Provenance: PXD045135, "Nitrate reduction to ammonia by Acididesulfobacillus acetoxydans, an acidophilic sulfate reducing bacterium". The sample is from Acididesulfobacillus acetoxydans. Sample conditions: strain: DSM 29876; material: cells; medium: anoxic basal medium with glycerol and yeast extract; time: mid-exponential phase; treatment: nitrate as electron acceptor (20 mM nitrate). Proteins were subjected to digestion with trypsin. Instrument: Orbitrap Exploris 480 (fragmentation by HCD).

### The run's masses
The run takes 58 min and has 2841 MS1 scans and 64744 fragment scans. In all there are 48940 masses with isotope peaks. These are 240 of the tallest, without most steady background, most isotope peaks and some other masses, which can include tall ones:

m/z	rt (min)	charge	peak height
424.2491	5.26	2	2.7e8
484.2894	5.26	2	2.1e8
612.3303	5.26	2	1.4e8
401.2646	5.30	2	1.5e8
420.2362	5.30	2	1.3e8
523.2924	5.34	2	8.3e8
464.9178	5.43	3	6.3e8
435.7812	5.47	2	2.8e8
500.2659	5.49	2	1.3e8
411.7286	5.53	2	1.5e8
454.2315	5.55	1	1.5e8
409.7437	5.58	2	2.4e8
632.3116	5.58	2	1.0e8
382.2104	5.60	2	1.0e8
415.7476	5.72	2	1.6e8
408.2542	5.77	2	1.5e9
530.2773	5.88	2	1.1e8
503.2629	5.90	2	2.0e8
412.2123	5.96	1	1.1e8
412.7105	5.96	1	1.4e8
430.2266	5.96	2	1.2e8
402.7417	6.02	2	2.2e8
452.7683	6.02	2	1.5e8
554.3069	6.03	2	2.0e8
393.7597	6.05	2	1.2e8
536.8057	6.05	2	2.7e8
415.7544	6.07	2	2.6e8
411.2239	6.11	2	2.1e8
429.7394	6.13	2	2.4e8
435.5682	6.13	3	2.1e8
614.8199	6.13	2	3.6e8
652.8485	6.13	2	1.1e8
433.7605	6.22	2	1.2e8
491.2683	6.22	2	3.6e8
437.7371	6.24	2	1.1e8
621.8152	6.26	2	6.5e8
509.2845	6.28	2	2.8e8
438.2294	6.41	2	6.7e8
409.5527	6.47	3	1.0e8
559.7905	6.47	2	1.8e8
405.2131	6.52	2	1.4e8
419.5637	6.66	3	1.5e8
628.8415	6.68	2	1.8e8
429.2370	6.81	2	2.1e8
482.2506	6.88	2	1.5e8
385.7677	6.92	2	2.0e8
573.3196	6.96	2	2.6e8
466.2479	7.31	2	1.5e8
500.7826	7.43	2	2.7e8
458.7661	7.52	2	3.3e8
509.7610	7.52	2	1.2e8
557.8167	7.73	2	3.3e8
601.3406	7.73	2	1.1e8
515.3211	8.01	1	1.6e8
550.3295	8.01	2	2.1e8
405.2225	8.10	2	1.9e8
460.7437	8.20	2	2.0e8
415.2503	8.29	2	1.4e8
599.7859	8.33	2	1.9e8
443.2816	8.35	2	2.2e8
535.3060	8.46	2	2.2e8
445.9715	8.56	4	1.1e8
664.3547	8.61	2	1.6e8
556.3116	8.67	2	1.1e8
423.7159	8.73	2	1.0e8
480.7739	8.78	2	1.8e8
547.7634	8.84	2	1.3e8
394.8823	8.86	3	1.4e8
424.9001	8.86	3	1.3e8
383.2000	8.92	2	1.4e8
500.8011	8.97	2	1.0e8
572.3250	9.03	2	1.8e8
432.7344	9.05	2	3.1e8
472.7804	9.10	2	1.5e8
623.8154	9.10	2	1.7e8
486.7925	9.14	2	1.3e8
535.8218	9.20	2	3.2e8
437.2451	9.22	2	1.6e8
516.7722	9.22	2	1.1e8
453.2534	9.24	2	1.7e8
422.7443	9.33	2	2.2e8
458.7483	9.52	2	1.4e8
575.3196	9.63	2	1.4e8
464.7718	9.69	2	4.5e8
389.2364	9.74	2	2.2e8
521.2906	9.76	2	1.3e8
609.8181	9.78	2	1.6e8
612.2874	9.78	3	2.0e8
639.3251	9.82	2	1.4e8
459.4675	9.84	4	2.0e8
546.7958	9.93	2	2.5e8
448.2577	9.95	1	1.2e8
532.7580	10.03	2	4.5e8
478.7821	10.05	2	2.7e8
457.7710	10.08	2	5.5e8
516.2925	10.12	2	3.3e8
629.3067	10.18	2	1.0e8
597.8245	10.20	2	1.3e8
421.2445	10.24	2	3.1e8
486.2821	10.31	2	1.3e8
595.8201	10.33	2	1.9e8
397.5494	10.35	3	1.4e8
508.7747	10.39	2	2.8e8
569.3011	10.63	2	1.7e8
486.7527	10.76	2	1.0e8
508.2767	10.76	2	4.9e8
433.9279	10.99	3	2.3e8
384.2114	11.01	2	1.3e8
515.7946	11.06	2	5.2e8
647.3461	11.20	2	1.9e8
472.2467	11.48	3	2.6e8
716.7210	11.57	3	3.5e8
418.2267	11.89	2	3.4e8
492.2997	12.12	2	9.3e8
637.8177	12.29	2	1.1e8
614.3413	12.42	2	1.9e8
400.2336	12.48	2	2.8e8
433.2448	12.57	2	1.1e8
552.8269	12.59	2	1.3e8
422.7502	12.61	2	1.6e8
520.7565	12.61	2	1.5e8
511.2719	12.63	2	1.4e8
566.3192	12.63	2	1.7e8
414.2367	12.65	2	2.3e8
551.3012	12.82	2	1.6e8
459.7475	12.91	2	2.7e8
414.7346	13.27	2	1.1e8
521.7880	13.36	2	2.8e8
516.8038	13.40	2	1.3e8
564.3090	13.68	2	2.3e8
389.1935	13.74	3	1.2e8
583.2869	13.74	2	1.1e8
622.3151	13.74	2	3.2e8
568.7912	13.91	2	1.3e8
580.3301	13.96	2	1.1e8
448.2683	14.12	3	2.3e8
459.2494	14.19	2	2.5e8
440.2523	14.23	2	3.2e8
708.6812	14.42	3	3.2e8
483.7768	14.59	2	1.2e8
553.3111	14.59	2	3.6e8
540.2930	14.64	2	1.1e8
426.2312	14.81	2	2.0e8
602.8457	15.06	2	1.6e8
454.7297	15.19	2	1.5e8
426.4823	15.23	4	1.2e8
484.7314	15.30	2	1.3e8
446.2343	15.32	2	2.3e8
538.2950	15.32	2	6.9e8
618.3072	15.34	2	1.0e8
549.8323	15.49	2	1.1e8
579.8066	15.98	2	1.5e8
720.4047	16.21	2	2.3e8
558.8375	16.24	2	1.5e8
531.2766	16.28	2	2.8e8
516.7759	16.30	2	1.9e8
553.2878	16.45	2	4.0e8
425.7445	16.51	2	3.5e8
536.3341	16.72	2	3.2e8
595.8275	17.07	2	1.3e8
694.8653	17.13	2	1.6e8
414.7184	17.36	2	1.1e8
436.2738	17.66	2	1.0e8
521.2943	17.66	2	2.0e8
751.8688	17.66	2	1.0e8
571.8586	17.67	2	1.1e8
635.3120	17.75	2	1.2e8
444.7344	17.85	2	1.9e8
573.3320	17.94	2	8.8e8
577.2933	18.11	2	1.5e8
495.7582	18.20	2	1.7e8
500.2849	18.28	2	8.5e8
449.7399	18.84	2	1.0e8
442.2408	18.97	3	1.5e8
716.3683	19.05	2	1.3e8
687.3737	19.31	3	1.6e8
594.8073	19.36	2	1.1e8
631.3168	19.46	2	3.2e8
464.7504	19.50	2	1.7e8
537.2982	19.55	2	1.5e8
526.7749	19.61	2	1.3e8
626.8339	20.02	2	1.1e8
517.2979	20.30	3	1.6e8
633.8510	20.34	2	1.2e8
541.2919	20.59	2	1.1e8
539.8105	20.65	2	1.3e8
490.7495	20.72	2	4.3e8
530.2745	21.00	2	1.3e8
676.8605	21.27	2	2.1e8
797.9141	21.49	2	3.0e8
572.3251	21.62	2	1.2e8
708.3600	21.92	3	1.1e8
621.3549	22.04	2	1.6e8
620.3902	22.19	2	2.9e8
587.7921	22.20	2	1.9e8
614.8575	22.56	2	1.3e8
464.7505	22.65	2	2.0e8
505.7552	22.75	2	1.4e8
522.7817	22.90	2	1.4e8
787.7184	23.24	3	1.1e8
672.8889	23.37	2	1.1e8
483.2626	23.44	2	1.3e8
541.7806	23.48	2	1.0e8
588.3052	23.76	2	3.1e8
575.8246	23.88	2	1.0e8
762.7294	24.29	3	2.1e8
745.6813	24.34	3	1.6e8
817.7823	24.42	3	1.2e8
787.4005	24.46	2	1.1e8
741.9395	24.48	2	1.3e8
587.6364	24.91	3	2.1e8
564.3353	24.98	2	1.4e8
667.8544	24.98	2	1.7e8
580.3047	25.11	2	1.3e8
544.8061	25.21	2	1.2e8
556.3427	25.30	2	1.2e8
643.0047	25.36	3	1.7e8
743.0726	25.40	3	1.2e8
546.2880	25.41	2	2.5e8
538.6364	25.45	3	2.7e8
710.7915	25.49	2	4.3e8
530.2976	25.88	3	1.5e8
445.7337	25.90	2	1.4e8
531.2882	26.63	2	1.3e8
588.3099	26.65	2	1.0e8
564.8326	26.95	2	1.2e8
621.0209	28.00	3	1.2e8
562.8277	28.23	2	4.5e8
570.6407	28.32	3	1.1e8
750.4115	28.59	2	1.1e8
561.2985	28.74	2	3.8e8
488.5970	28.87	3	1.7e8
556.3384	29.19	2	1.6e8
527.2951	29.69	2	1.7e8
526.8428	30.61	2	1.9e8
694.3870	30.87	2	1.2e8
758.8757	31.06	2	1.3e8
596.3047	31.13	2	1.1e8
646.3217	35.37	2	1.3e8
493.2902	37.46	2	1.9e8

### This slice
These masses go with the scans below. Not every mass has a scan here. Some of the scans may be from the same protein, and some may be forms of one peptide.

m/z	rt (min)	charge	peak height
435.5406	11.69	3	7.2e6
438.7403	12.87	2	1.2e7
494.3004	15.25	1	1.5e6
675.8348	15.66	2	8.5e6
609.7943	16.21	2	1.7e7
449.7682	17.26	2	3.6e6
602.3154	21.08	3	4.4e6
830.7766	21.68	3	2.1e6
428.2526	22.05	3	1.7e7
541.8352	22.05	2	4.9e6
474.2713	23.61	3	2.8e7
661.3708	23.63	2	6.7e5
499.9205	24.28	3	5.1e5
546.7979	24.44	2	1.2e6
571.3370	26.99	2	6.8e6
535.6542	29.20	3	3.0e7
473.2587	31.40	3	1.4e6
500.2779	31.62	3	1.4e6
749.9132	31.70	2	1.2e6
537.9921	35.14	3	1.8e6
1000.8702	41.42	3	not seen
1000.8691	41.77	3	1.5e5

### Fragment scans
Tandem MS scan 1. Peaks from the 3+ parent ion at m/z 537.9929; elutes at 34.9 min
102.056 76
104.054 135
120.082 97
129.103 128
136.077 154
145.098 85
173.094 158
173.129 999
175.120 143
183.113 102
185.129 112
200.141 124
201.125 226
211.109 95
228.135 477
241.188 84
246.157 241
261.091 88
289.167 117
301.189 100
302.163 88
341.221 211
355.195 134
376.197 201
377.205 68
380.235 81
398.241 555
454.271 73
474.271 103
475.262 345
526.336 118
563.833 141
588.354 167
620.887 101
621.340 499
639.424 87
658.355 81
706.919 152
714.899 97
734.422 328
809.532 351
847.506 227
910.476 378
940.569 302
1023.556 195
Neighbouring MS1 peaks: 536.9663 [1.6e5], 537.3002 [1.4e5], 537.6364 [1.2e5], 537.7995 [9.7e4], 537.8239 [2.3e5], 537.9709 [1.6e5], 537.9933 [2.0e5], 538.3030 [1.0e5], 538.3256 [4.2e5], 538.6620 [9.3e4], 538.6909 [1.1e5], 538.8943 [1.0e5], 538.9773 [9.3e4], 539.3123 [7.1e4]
Fragment annotation:
301.189 y3 +PGK
398.241 y4 +P
526.336 y5 +K
639.424 y6 +I
809.532 y8 +GL
940.569 y9 +M
563.833 y11++ +SV
201.125 b2 +SI
129.103 y1-H2O
183.113 b2-H2O
355.195 b4-H2O
173.129 a2
104.054 imm. M
What it could be: {"SITALSVMGLIKPPGK": "firm, 99%"}
Likely co-fragmented peptide: LNLIFIDAR (2+, m/z 537.82): y1 175.120, b2 228.135, y2 246.157, b3 341.221, y4 474.271, y5 621.340, y6 734.422, y7 847.506

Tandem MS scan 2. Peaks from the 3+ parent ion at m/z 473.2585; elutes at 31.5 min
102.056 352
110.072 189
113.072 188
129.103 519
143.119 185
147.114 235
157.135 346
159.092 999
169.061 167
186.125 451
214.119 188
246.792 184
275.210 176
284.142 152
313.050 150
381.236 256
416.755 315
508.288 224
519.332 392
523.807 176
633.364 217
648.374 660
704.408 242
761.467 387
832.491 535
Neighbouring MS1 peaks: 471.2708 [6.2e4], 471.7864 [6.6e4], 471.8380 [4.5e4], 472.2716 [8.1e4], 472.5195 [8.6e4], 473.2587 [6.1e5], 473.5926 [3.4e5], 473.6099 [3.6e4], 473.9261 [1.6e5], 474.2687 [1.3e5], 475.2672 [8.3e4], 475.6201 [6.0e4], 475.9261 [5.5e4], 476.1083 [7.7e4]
Fragment annotation:
147.114 y1 +K
275.210 y2 +K
519.332 y4 +ML
648.374 y5 +E
761.467 y6 +L
381.236 y6++
832.491 y7 +A
416.755 y7++
129.103 y1-H2O
169.061 b2-H2O
102.056 a1
186.125 int. NV-CO
214.119 int. NV
159.092 imm. W
What it could be: {"EGWNVALEMLKK": "firm, 99%"}

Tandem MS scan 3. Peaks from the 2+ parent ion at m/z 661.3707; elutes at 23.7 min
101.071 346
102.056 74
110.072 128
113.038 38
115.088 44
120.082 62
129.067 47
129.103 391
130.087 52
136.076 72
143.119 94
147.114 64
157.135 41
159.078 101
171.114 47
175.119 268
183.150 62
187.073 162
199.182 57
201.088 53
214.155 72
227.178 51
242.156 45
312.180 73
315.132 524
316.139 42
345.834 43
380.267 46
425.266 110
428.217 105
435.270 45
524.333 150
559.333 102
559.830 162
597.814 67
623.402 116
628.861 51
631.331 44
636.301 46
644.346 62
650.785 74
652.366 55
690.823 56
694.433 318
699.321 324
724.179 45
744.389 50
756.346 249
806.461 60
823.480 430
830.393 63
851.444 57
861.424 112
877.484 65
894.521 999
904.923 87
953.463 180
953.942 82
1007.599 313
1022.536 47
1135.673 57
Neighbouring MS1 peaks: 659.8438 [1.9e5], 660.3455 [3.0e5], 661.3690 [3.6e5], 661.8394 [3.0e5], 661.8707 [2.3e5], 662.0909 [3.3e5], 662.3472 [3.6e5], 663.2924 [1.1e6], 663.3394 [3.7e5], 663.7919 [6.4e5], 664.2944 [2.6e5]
Fragment annotation:
175.119 y1 +R
312.180 y2 +H
425.266 y3 +L
524.333 y4 +V
623.402 y5 +V
694.433 y6 +A
823.480 y7 +E
894.521 y8 +A
1007.599 y9 +I
1135.673 y10 +Q
187.073 b2 +GE
315.132 b3 +Q
428.217 b4 +I
806.461 y7-NH3
877.484 y8-NH3
559.333 y10-H2O++
559.830 y10-NH3++
159.078 a2
652.366 precursor-H2O++
143.119 int. AV-CO
171.114 int. AV
201.088 int. AE
101.071 imm. Q
102.056 imm. E
110.072 imm. H
What it could be: {"GEQIAEAVVLHR": "firm, 99%"}

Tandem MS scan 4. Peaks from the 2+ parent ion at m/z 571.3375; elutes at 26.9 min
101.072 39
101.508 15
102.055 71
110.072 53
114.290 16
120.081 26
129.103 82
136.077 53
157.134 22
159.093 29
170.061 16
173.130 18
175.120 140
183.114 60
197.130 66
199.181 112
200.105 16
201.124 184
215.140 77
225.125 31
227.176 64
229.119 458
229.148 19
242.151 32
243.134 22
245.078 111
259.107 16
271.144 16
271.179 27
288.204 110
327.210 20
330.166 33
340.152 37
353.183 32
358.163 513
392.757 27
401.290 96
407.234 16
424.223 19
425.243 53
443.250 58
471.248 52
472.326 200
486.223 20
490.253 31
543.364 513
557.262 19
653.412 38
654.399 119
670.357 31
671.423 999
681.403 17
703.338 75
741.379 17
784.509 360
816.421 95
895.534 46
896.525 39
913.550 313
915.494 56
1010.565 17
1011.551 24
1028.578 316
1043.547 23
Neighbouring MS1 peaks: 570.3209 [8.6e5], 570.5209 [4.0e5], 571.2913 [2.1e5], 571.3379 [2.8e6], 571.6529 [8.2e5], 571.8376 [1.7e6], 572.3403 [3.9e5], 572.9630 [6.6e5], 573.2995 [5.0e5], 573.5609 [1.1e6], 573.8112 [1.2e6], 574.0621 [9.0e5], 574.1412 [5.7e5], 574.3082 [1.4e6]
Fragment annotation:
175.120 y1 +R
288.204 y2 +L
401.290 y3 +I
472.326 y4 +A
543.364 y5 +A
671.423 y6 +Q
784.509 y7 +I
392.757 y7++
913.550 y8 +E
1028.578 y9 +D
229.119 b2 +LD
358.163 b3 +E
471.248 b4 +I
741.379 b7 +QAA
271.179 y2-NH3
654.399 y6-NH3
895.534 y8-H2O
896.525 y8-NH3
1010.565 y9-H2O
1011.551 y9-NH3
340.152 b3-H2O
201.124 a2
330.166 a3
443.250 a4
199.181 int. IL-CO
200.105 int. QA
215.140 int. EI-CO
225.125 int. EI-H2O
227.176 int. IL
242.151 int. IQ
243.134 int. EI
245.078 int. DE
271.144 int. QAA
486.223 int. DEIQ
101.072 imm. Q
102.055 imm. E
What it could be: {"LDEIQAAILR": "firm, 99%"}

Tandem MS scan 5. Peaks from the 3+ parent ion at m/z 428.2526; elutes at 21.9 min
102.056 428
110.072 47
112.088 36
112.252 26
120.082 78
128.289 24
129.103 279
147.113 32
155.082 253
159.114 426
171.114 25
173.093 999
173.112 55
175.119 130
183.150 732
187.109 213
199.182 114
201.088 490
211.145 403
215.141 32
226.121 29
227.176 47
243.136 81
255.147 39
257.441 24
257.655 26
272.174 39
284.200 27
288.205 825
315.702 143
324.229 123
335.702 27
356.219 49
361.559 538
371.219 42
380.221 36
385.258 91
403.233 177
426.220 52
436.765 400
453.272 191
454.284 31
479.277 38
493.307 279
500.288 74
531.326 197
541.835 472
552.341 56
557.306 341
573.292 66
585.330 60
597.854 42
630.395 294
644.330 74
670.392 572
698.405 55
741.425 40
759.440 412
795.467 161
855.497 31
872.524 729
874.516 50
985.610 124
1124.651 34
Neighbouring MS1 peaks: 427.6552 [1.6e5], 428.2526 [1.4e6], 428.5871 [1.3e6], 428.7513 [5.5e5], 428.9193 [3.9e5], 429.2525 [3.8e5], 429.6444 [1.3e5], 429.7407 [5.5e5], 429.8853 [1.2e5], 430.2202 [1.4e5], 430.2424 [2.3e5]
Fragment annotation:
175.119 y1 +R
288.205 y2 +L
403.233 y3 +D
531.326 y4 +K
630.395 y5 +V
315.702 y5++
759.440 y6 +E
380.221 y6++
872.524 y7 +L
436.765 y7++
985.610 y8 +I
493.307 y8++
541.835 y9++ +P
361.559 y9+++
201.088 b2 +AE
257.655 y4-NH3++
741.425 y6-H2O
371.219 y6-H2O++
855.497 y7-NH3
173.093 a2
183.150 int. PI-CO
199.182 int. IL-CO
211.145 int. PI
215.141 int. LE-CO
227.176 int. IL
243.136 int. LE
324.229 int. PIL
356.219 int. ILE
453.272 int. EPIL
552.341 int. PILEV
102.056 imm. E
112.088 imm. R-NH3
What it could be: {"AEPILEVKDLR": "firm, 99%"}

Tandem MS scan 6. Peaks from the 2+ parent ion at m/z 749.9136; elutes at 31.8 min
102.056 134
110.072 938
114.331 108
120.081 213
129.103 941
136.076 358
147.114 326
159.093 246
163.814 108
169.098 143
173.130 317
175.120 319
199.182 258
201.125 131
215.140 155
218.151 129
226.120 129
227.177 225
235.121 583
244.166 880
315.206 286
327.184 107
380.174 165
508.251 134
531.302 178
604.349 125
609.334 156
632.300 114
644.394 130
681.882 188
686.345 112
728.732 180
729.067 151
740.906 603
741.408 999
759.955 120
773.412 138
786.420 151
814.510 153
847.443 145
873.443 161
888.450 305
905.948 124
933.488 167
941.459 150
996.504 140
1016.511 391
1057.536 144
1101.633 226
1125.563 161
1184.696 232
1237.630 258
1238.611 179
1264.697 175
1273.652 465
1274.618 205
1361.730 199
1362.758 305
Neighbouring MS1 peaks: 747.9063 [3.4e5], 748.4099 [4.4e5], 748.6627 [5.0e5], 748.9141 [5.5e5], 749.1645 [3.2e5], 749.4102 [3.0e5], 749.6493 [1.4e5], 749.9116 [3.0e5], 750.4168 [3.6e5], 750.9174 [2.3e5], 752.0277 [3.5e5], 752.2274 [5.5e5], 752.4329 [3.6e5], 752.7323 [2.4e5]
Fragment annotation:
147.114 y1 +K
244.166 y2 +P
644.394 y6
814.510 y8 +GL
1101.633 y10 +TW
1264.697 y11 +Y
1361.730 y12 +P
235.121 b2 +HP
129.103 y1-H2O
380.174 b3-H2O
1237.630 b11-H2O
740.906 precursor-H2O++
110.072 imm. H
136.076 imm. Y
159.093 imm. W
741.408 precursor-H2O++ M+1
What it could be: {"HPYTWGLLSSLPK": "firm, 99%"}

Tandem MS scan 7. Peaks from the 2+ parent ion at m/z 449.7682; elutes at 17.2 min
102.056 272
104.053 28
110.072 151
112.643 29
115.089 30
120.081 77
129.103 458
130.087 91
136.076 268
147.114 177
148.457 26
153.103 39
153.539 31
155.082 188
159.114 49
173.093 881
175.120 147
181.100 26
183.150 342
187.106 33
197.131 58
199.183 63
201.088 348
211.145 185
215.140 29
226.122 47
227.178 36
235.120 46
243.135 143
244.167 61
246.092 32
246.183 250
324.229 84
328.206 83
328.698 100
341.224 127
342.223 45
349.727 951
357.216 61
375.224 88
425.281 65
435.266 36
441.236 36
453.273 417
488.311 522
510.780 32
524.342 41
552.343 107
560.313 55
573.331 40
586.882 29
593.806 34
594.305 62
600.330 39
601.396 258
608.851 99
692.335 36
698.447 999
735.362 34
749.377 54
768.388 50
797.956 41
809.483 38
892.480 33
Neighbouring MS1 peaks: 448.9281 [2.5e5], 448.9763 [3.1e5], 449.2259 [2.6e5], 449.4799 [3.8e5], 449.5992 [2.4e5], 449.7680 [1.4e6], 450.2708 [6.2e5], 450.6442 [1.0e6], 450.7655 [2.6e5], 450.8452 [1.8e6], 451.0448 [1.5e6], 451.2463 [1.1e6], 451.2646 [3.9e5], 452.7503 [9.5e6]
Relative to scan 5, this peptide measures about 384.21 Da lighter. The peaks in common include scan 5's b2. Shifted by that mass: scan 5's y4 to 147.114 (y1 here), y5 to 246.183 (y2 here), y6 to 375.224 (y3 here), y7 to 488.311 (y4 here), y8 to 601.396 (y5 here).
Fragment annotation:
147.114 y1 +K
246.183 y2 +V
375.224 y3 +E
488.311 y4 +L
601.396 y5 +I
698.447 y6 +P
349.727 y6++
201.088 b2 +AE
129.103 y1-H2O
130.087 y1-NH3
357.216 y3-H2O
809.483 y7-H2O
173.093 a2
183.150 int. PI-CO
199.183 int. IL-CO
211.145 int. PI
215.140 int. LE-CO
227.178 int. IL
243.135 int. LE
324.229 int. PIL
453.273 int. EPIL
552.343 int. PILEV
102.056 imm. E
What it could be: {"AEPILEVK": "firm, 99%"}

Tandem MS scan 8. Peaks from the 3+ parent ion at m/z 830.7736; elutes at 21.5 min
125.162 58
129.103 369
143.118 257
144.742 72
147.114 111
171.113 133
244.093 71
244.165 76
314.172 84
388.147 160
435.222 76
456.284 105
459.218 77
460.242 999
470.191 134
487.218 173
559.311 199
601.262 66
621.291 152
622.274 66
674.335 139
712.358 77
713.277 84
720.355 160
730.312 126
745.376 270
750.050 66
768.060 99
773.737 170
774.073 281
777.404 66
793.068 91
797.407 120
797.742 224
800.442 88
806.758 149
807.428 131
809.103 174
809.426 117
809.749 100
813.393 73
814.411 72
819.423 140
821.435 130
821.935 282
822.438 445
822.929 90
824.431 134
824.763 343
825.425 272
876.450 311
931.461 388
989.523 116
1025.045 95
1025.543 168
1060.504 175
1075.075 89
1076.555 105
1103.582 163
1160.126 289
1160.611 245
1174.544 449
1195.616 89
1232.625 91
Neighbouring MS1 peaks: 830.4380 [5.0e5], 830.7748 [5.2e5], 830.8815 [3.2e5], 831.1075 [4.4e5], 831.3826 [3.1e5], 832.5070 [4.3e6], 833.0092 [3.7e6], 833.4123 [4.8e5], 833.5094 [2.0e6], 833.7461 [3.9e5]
Fragment annotation:
147.114 y1 +K
435.222 y5
621.291 y7 +GE
720.355 y8 +V
819.423 y9 +V
876.450 y10 +G
989.523 y11 +L
1076.555 y12 +S
1025.543 y20++
1075.075 y21++ +V
1103.582 y22++ +G
1160.611 y23++ +N
774.073 y23+++
171.113 b2 +AV
129.103 y1-H2O
807.428 y17-H2O++
143.118 a2
824.763 precursor-H2O+++
What it could be: {"AVNGVN[Deamidated]FRLEKGQSLGVVGESGSGK": "speculative, 35%", "AVNGVNFRLEKGQ[Deamidated]SLGVVGESGSGK": "speculative, 30%", "AVNGVNFR[Deamidated]LEKGQSLGVVGESGSGK": "speculative, 20%", "AVN[Deamidated]GVNFRLEKGQSLGVVGESGSGK": "speculative, 5%"}

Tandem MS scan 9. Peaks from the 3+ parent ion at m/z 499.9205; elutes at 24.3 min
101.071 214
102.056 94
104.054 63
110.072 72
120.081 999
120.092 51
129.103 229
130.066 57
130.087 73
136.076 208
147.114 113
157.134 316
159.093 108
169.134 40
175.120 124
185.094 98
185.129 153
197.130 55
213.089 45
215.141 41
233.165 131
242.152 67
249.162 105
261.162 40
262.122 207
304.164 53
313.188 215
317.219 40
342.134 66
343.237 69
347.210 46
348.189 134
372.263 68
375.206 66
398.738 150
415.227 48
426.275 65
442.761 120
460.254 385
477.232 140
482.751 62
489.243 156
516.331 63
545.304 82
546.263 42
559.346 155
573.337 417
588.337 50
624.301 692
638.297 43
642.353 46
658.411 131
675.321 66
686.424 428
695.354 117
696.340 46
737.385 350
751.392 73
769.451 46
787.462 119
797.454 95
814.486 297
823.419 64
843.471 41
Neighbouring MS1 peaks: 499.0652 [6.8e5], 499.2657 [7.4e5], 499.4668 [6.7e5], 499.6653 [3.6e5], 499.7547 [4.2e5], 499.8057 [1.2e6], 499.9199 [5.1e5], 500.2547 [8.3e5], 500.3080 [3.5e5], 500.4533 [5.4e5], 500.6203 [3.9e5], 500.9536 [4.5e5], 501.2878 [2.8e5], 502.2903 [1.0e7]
Fragment annotation:
175.120 y1 +R
375.206 y3 +EA
489.243 y4 +N
675.321 y5 +W
695.354 b5
823.419 b6 +Q
101.071 imm. Q
102.056 imm. E
120.081 imm. F
136.076 imm. Y
159.093 imm. W
What it could be: {"FRYLDQWNEAR": "good, 90%"}
Likely co-fragmented peptide: ALQILGVER (2+, m/z 499.81): b2 185.129, y2 304.164, b3 313.188, b4 426.275, y4 460.254, y5 573.337, y6 686.424, y7 814.486

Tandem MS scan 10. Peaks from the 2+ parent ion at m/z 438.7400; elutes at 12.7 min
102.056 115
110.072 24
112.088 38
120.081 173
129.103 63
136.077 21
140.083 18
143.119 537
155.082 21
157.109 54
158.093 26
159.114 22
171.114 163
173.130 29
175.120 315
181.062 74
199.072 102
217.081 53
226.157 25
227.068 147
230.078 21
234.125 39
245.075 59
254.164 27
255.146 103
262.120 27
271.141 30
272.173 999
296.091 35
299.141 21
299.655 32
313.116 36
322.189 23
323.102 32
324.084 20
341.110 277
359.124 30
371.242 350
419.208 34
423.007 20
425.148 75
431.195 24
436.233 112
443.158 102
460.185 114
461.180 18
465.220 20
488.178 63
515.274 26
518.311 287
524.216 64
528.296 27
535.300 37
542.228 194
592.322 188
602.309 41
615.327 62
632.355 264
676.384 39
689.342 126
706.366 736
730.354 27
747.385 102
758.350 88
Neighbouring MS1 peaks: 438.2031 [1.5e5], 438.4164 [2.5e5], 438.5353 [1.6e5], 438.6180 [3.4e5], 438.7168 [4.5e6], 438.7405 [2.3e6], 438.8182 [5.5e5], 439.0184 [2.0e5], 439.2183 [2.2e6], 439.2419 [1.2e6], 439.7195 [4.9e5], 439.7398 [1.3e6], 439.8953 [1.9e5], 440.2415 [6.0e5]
Fragment annotation:
175.120 y1 +R
322.189 y2 +F
436.233 y3 +N
535.300 y4 +V
592.322 y5 +G
706.366 y6 +N
171.114 b2 +AV
157.109 y1-H2O
158.093 y1-NH3
419.208 y3-NH3
689.342 y6-NH3
143.119 a2
271.141 int. VNG
112.088 imm. R-NH3
120.081 imm. F
What it could be: {"AVNGVNFR": "firm, 99%"}
Likely co-fragmented peptide: EDNFVPR (2+, m/z 438.72): y2 272.173, b3 359.124, y3 371.242, y4 518.311, y5 632.355, y6 747.385

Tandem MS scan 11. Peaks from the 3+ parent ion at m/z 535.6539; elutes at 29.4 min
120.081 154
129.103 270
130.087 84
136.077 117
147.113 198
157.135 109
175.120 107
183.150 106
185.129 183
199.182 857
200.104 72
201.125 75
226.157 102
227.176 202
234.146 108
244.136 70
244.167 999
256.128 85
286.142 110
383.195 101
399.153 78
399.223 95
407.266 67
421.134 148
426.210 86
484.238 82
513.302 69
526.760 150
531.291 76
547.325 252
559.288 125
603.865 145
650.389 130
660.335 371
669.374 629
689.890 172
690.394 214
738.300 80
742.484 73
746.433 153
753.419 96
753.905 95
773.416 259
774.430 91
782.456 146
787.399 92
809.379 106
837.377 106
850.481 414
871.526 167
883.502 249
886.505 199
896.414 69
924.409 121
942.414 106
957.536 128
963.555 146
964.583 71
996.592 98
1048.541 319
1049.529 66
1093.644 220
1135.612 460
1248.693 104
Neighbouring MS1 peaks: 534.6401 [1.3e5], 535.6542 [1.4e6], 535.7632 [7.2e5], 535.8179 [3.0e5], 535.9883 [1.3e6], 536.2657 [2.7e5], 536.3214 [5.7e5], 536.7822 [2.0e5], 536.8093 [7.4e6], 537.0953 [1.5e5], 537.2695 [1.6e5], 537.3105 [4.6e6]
Fragment annotation:
147.113 y1 +K
244.167 y2 +P
669.374 y6
782.456 y7 +L
883.502 y8 +T
996.592 y9 +L
1093.644 y10 +P
547.325 y10++
603.865 y11++ +L
689.890 y13++ +GD
746.433 y14++ +L
227.176 b2 +LL
399.223 b4 +GD
129.103 y1-H2O
130.087 y1-NH3
226.157 y2-H2O
199.182 a2
286.142 int. LGD
383.195 int. GDLP
426.210 int. PGRD
690.394 y13++ M+1
What it could be: {"LLGDLPLTLPGRDPK": "firm, 99%"}

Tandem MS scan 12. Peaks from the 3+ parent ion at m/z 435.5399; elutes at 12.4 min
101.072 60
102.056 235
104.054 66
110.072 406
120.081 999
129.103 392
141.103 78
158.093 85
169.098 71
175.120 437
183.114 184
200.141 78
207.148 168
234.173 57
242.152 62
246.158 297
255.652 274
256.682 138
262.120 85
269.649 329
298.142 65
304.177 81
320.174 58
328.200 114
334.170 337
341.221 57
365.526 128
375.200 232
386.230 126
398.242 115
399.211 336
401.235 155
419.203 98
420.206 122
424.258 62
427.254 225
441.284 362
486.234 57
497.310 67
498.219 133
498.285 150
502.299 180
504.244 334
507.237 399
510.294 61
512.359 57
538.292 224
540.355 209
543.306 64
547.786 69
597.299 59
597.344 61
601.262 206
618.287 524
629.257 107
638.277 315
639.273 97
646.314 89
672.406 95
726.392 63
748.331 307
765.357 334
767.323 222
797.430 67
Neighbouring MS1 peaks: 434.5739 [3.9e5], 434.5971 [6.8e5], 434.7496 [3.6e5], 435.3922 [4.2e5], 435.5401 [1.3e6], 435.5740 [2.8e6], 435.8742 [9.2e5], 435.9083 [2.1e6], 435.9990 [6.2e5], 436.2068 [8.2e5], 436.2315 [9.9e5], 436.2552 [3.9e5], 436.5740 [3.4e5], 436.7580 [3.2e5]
Fragment annotation:
175.120 y1 +R
420.206 y4 +GGM
507.237 y5 +S
638.277 y6 +M
767.323 y7 +E
304.177 b2 +RF
401.235 b3 +P
538.292 b4 +H
269.649 b4++
334.170 b5++ +E
158.093 y1-NH3
510.294 a4
102.056 imm. E
104.054 imm. M
110.072 imm. H
120.081 imm. F
What it could be: {"RFPHEMSGGMR": "firm, 99%"}
Likely co-fragmented peptide: AKQIVFNEEAR (3+, m/z 435.57): b2 200.141, y2 246.158, b3 328.200, y3 375.200, b4 441.284, y4 504.244, b5 540.355, y5 618.287, y6 765.357

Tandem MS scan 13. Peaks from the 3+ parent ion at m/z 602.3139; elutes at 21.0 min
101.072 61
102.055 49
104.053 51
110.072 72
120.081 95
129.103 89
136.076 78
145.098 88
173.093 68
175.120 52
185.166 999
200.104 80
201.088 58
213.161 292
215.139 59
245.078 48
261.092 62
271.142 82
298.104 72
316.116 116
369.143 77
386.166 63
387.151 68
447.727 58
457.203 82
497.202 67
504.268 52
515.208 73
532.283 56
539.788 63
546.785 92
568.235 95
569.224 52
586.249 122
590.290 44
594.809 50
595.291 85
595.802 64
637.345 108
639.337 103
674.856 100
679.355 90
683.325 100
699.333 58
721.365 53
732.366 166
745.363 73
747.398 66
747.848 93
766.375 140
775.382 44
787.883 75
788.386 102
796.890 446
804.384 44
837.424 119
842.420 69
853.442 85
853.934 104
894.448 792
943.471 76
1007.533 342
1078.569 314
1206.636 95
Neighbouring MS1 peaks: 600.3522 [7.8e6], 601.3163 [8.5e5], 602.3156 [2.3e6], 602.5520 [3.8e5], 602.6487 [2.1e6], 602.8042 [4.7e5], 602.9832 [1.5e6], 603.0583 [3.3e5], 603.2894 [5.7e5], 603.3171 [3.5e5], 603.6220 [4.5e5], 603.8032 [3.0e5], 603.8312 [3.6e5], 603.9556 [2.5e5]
Fragment annotation:
637.345 y5
837.424 y7 +AE
894.448 y8 +G
447.727 y8++
1007.533 y9 +I
504.268 y9++
1078.569 y10 +A
539.788 y10++
1206.636 y11 +Q
639.337 y12++ +A
674.856 y13++ +A
732.366 y14++ +D
796.890 y15++ +E
213.161 b2 +VI
129.103 y1-H2O
594.809 y11-H2O++
787.883 y15-H2O++
185.166 a2
173.093 int. AE-CO
200.104 int. AQ
201.088 int. AE
245.078 int. ED
271.142 int. AAQ
298.104 int. EDA-H2O
316.116 int. EDA
386.166 int. DAAQ
387.151 int. EDAA
101.072 imm. Q
102.055 imm. E
136.076 imm. Y
788.386 y15-H2O++ M+1
What it could be: {"VIEDAAQAIGAEYNGRK": "firm, 99%"}
Likely co-fragmented peptide: METYFSGNVR (2+, m/z 602.28): y1 175.120, b2 261.092, y5 532.283, y6 679.355, y7 842.420, y8 943.471

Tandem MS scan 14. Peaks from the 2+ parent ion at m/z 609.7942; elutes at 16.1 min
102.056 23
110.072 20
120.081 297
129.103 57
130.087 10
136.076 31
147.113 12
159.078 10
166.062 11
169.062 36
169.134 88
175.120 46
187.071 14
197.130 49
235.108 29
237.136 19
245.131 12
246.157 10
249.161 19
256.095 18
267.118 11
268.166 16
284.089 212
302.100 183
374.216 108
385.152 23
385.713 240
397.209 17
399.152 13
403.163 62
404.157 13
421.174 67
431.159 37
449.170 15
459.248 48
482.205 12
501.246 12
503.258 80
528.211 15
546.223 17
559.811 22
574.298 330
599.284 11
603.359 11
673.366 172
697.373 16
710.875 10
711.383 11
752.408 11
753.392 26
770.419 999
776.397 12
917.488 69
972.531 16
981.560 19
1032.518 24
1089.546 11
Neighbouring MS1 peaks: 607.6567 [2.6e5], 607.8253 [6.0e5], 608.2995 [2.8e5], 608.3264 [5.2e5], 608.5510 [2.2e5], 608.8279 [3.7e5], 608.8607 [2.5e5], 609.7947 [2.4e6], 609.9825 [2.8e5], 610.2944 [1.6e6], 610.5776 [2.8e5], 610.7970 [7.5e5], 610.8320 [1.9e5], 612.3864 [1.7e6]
Fragment annotation:
175.120 y1 +R
246.157 y2 +A
374.216 y4 +GA
503.258 y5 +E
574.298 y6 +A
673.366 y7 +V
770.419 y8 +P
385.713 y8++
917.488 y9 +F
459.248 y9++
1032.518 y10 +D
1089.546 y11 +G
187.071 b2 +EG
302.100 b3 +D
449.170 b4 +F
546.223 b5 +P
752.408 y8-H2O
753.392 y8-NH3
169.062 b2-H2O
284.089 b3-H2O
431.159 b4-H2O
528.211 b5-H2O
102.056 a1
159.078 a2
421.174 a4
169.134 int. PV-CO
197.130 int. PV
245.131 int. FP
268.166 int. PVA
397.209 int. PVAE
120.081 imm. F
What it could be: {"EGDFPVAEGAAR": "firm, 99%"}

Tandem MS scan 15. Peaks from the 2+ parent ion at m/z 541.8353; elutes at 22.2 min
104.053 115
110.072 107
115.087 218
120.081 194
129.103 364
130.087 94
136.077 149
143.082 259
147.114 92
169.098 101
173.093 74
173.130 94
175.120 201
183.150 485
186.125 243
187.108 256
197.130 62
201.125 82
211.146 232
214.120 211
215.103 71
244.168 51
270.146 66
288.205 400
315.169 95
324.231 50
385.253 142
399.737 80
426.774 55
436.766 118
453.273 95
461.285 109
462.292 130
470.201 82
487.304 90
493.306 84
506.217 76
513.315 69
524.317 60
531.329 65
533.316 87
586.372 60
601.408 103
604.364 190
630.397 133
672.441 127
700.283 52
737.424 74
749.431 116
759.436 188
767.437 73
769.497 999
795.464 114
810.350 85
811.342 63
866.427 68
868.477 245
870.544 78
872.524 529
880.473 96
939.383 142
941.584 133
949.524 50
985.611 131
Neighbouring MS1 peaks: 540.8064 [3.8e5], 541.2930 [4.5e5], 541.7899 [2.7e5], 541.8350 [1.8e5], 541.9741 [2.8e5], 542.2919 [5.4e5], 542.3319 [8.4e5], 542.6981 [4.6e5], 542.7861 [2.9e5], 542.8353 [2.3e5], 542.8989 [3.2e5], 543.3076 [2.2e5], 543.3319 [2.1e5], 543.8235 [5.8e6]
Compared with scan 5, this peptide measures about 200.08 Da lighter. The two peak together, so the shorter may have broken off the longer in the ion source. Shared peaks include that scan's y2, y4, y5, y6, y7, y7++, y8 and y8++.
Fragment annotation:
175.120 y1 +R
288.205 y2 +L
531.329 y4 +KD
630.397 y5 +V
759.436 y6 +E
872.524 y7 +L
436.766 y7++
985.611 y8 +I
493.306 y8++
211.146 b2 +PI
324.231 b3 +L
453.273 b4 +E
795.464 b7 +VKD
513.315 y4-H2O
183.150 a2
533.316 precursor-NH3++
What it could be: {"PILEVKDLR": "firm, 99%"}

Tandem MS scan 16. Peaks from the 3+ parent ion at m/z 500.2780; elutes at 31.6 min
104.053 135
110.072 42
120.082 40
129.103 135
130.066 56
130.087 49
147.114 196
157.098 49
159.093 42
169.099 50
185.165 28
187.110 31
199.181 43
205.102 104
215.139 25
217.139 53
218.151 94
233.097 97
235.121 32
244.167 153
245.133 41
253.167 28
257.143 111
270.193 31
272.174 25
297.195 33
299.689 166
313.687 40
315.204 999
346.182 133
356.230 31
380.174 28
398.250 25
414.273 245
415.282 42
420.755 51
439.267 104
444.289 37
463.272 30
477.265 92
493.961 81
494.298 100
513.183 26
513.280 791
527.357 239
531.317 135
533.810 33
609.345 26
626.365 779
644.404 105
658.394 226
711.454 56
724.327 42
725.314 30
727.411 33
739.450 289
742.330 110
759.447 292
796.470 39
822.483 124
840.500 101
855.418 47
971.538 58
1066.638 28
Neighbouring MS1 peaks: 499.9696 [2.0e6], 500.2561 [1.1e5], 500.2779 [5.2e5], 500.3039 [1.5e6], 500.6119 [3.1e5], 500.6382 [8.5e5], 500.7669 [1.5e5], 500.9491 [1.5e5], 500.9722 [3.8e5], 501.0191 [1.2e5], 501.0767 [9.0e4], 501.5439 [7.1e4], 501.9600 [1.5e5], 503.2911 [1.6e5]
The same neutral mass as scan 6, at another charge and at about the same time. Shared peaks include scan 6's b2, y1, y2 and y6.
Fragment annotation:
147.114 y1 +K
244.167 y2 +P
444.289 y4 +SL
531.317 y5 +S
644.404 y6 +L
235.121 b2 +HP
742.330 b6
855.418 b7 +L
129.103 y1-H2O
130.087 y1-NH3
380.174 b3-H2O
724.327 b6-H2O
110.072 imm. H
159.093 imm. W
What it could be: {"HPYTWGLLSSLPK": "good, 90%"}
Likely co-fragmented peptide: LRQDILTMLVPAK (3+, m/z 499.97): y2 218.151, b2 270.193, y3 315.204, y4 414.273, b4 513.280, y5 527.357, b5 626.365, b6 739.450, y7 759.447, b7 840.500, b8 971.538

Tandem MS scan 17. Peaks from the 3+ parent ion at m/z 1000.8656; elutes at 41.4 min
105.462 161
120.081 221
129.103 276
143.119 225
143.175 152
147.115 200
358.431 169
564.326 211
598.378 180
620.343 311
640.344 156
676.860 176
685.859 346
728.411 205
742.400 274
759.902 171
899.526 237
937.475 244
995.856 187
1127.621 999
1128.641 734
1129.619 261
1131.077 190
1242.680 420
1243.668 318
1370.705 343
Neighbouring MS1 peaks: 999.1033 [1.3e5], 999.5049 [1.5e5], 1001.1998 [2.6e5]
Fragment annotation:
899.526 y8
1127.621 y10 +PM
564.326 y10++
620.343 b11++
1370.705 b12 +M
685.859 b12++
742.400 b13++ +I
937.475 b16++ +FQD
676.860 b12-H2O++
120.081 imm. F
What it could be: {"ELEKIRGNDIAMIFQDPMTSLNPVLR": "tentative, 60%"}

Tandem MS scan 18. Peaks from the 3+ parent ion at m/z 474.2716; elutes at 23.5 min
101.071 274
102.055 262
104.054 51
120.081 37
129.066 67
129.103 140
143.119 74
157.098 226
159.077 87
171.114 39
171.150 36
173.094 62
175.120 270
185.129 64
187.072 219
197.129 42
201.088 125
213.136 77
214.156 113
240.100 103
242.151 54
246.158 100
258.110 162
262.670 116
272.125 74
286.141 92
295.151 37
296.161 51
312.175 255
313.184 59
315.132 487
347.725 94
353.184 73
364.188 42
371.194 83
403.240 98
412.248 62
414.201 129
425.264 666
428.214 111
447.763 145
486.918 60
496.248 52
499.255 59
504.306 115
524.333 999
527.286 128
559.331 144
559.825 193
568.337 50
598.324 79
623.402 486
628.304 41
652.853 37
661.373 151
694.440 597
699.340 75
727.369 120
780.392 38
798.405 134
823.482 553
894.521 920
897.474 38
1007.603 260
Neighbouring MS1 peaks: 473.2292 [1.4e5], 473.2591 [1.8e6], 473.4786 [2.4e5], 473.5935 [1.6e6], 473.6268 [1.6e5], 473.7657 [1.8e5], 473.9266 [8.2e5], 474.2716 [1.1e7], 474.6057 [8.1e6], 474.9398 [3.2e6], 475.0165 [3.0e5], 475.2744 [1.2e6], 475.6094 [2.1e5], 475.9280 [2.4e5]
Relative to scan 3, this peptide measures about 99.07 Da heavier. The two peak together, so the shorter may have broken off the longer in the ion source. Shared peaks include scan 3's y2, y3, y4, y5, y6, y7, y8 and y9. Moved by the same mass: scan 3's b2 to 286.141 (b3 here), b3 to 414.201 (b4 here), b4 to 527.286 (b5 here).
Fragment annotation:
175.120 y1 +R
312.175 y2 +H
425.264 y3 +L
213.136 y3++
524.333 y4 +V
262.670 y4++
623.402 y5 +V
694.440 y6 +A
347.725 y6++
823.482 y7 +E
412.248 y7++
894.521 y8 +A
447.763 y8++
1007.603 y9 +I
504.306 y9++
568.337 y10++ +Q
661.373 y12++ +GE
157.098 b2 +VG
286.141 b3 +E
414.201 b4 +Q
527.286 b5 +I
598.324 b6 +A
727.369 b7 +E
798.405 b8 +A
897.474 b9 +V
295.151 y2-NH3
403.240 y7-H2O++
559.331 y10-H2O++
559.825 y10-NH3++
652.853 y12-NH3++
780.392 b8-H2O
129.103 a2
143.119 int. AV-CO
159.077 int. GE-CO
171.114 int. AV
173.094 int. AE-CO
185.129 int. IA
187.072 int. GE
201.088 int. AE
214.156 int. QI-CO
240.100 int. EQ-H2O
242.151 int. QI
258.110 int. EQ
272.125 int. AEA
315.132 int. GEQ
353.184 int. EQI-H2O
371.194 int. EQI
428.214 int. GEQI
101.071 imm. Q
102.055 imm. E
What it could be: {"VGEQIAEAVVLHR": "firm, 99%"}

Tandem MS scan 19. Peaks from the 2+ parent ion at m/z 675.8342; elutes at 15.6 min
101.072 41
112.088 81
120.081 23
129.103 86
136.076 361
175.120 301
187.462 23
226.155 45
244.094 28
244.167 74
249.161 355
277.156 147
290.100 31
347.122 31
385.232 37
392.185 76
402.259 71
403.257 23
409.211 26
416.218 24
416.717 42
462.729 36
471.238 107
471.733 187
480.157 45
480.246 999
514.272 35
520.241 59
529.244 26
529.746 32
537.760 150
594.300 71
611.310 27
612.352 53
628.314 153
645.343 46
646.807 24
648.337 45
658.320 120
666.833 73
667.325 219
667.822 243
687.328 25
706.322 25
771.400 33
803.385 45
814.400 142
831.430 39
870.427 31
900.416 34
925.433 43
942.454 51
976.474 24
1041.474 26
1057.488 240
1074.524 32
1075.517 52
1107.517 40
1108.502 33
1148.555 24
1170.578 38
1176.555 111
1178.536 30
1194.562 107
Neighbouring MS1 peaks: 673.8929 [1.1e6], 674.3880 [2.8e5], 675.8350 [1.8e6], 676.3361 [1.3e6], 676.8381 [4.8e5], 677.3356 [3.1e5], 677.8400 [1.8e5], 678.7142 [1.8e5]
Fragment annotation:
175.120 y1 +R
402.259 y3 +AR
645.343 y5 +NE
831.430 y6 +W
416.218 y6++
480.246 y7++ +Q
1074.524 y8 +D
537.760 y8++
594.300 y9++ +L
277.156 b2 +YL
392.185 b3 +D
520.241 b4 +Q
706.322 b5 +W
1176.555 b9
385.232 y3-NH3
514.272 y4-NH3
628.314 y5-NH3
814.400 y6-NH3
942.454 y7-NH3
471.238 y7-H2O++
471.733 y7-NH3++
1057.488 y8-NH3
529.244 y8-NH3++
1170.578 y9-NH3
249.161 a2
1148.555 a9
666.833 precursor-H2O++
667.325 precursor-NH3++
244.094 int. DQ
101.072 imm. Q
112.088 imm. R-NH3
136.076 imm. Y
529.746 y8-NH3++ M+1
667.822 precursor-NH3++ M+1
What it could be: {"YLDQWNEARR": "firm, 99%"}

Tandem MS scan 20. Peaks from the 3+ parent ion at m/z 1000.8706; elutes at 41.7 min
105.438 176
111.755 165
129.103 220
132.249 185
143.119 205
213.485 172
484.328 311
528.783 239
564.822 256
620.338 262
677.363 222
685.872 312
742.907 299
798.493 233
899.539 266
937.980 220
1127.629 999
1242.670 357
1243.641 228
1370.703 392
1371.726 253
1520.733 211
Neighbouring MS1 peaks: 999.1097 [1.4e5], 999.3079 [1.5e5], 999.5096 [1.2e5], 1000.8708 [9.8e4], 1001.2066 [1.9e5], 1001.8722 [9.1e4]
Fragment annotation:
484.328 y4
798.493 y7 +SLN
899.539 y8 +T
1127.629 y10 +PM
1242.670 y11 +D
620.338 b11++
1370.703 b12 +M
685.872 b12++
677.363 b12-NH3++
What it could be: {"ELEKIRGNDIAMIFQDPMTSLNPVLR": "good, 90%"}

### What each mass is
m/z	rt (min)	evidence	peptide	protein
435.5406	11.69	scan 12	RFPHEMSGGMR	ABC transporter (A0A8S0VXQ4)
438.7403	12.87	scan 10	AVNGVNFR	ABC transporter (A0A8S0VXQ4)
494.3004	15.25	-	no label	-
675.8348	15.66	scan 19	YLDQWNEARR	DegT/DnrJ/EryC1/StrS aminotransferase family (A0A8S0VVJ4)
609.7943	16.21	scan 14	EGDFPVAEGAAR	DegT/DnrJ/EryC1/StrS aminotransferase family (A0A8S0VVJ4)
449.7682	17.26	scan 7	AEPILEVK	ABC transporter (A0A8S0VXQ4)
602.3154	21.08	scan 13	VIEDAAQAIGAEYNGRK	DegT/DnrJ/EryC1/StrS aminotransferase family (A0A8S0VVJ4)
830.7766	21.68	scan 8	AVNGVN[Deamidated]FRLEKGQSLGVVGESGSGK (site uncertain)	ABC transporter (A0A8S0VXQ4)
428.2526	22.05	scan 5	AEPILEVKDLR	ABC transporter (A0A8S0VXQ4)
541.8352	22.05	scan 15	PILEVKDLR	ABC transporter (A0A8S0VXQ4)
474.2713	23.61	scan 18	VGEQIAEAVVLHR	ABC transporter (A0A8S0VXQ4)
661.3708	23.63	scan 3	GEQIAEAVVLHR	ABC transporter (A0A8S0VXQ4)
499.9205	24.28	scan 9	FRYLDQWNEAR	DegT/DnrJ/EryC1/StrS aminotransferase family (A0A8S0VVJ4)
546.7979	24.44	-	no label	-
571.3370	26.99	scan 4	LDEIQAAILR	DegT/DnrJ/EryC1/StrS aminotransferase family (A0A8S0VVJ4)
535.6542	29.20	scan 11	LLGDLPLTLPGRDPK	DegT/DnrJ/EryC1/StrS aminotransferase family (A0A8S0VVJ4)
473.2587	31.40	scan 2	EGWNVALEMLKK	ABC transporter (A0A8S0VXQ4)
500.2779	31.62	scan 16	HPYTWGLLSSLPK	ABC transporter (A0A8S0VXQ4)
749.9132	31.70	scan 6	HPYTWGLLSSLPK	ABC transporter (A0A8S0VXQ4)
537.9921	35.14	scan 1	SITALSVMGLIKPPGK	ABC transporter (A0A8S0VXQ4)
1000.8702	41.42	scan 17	ELEKIRGNDIAMIFQDPMTSLNPVLR (uncertain)	ABC transporter (A0A8S0VXQ4), if the peptide is right
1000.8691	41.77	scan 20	ELEKIRGNDIAMIFQDPMTSLNPVLR	ABC transporter (A0A8S0VXQ4)

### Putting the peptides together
- Scans 1, 2, 3, 5, 6, 7, 8, 10, 12, 15, 16, 18 and 20: 12 peptides of ABC transporter (DEACI_2836, A0A8S0VXQ4). These scans cover residues 2-12, 24-64, 84-122, 128-139, 151-161 and 249-261 of its 323 residues. Scan 17 may belong here too.
- Scans 4, 9, 11, 13, 14 and 19: 6 peptides of DegT/DnrJ/EryC1/StrS aminotransferase family (DEACI_0259, A0A8S0VVJ4). These scans cover residues 154-170, 231-240, 243-254, 263-277 and 327-338 of its 366 residues.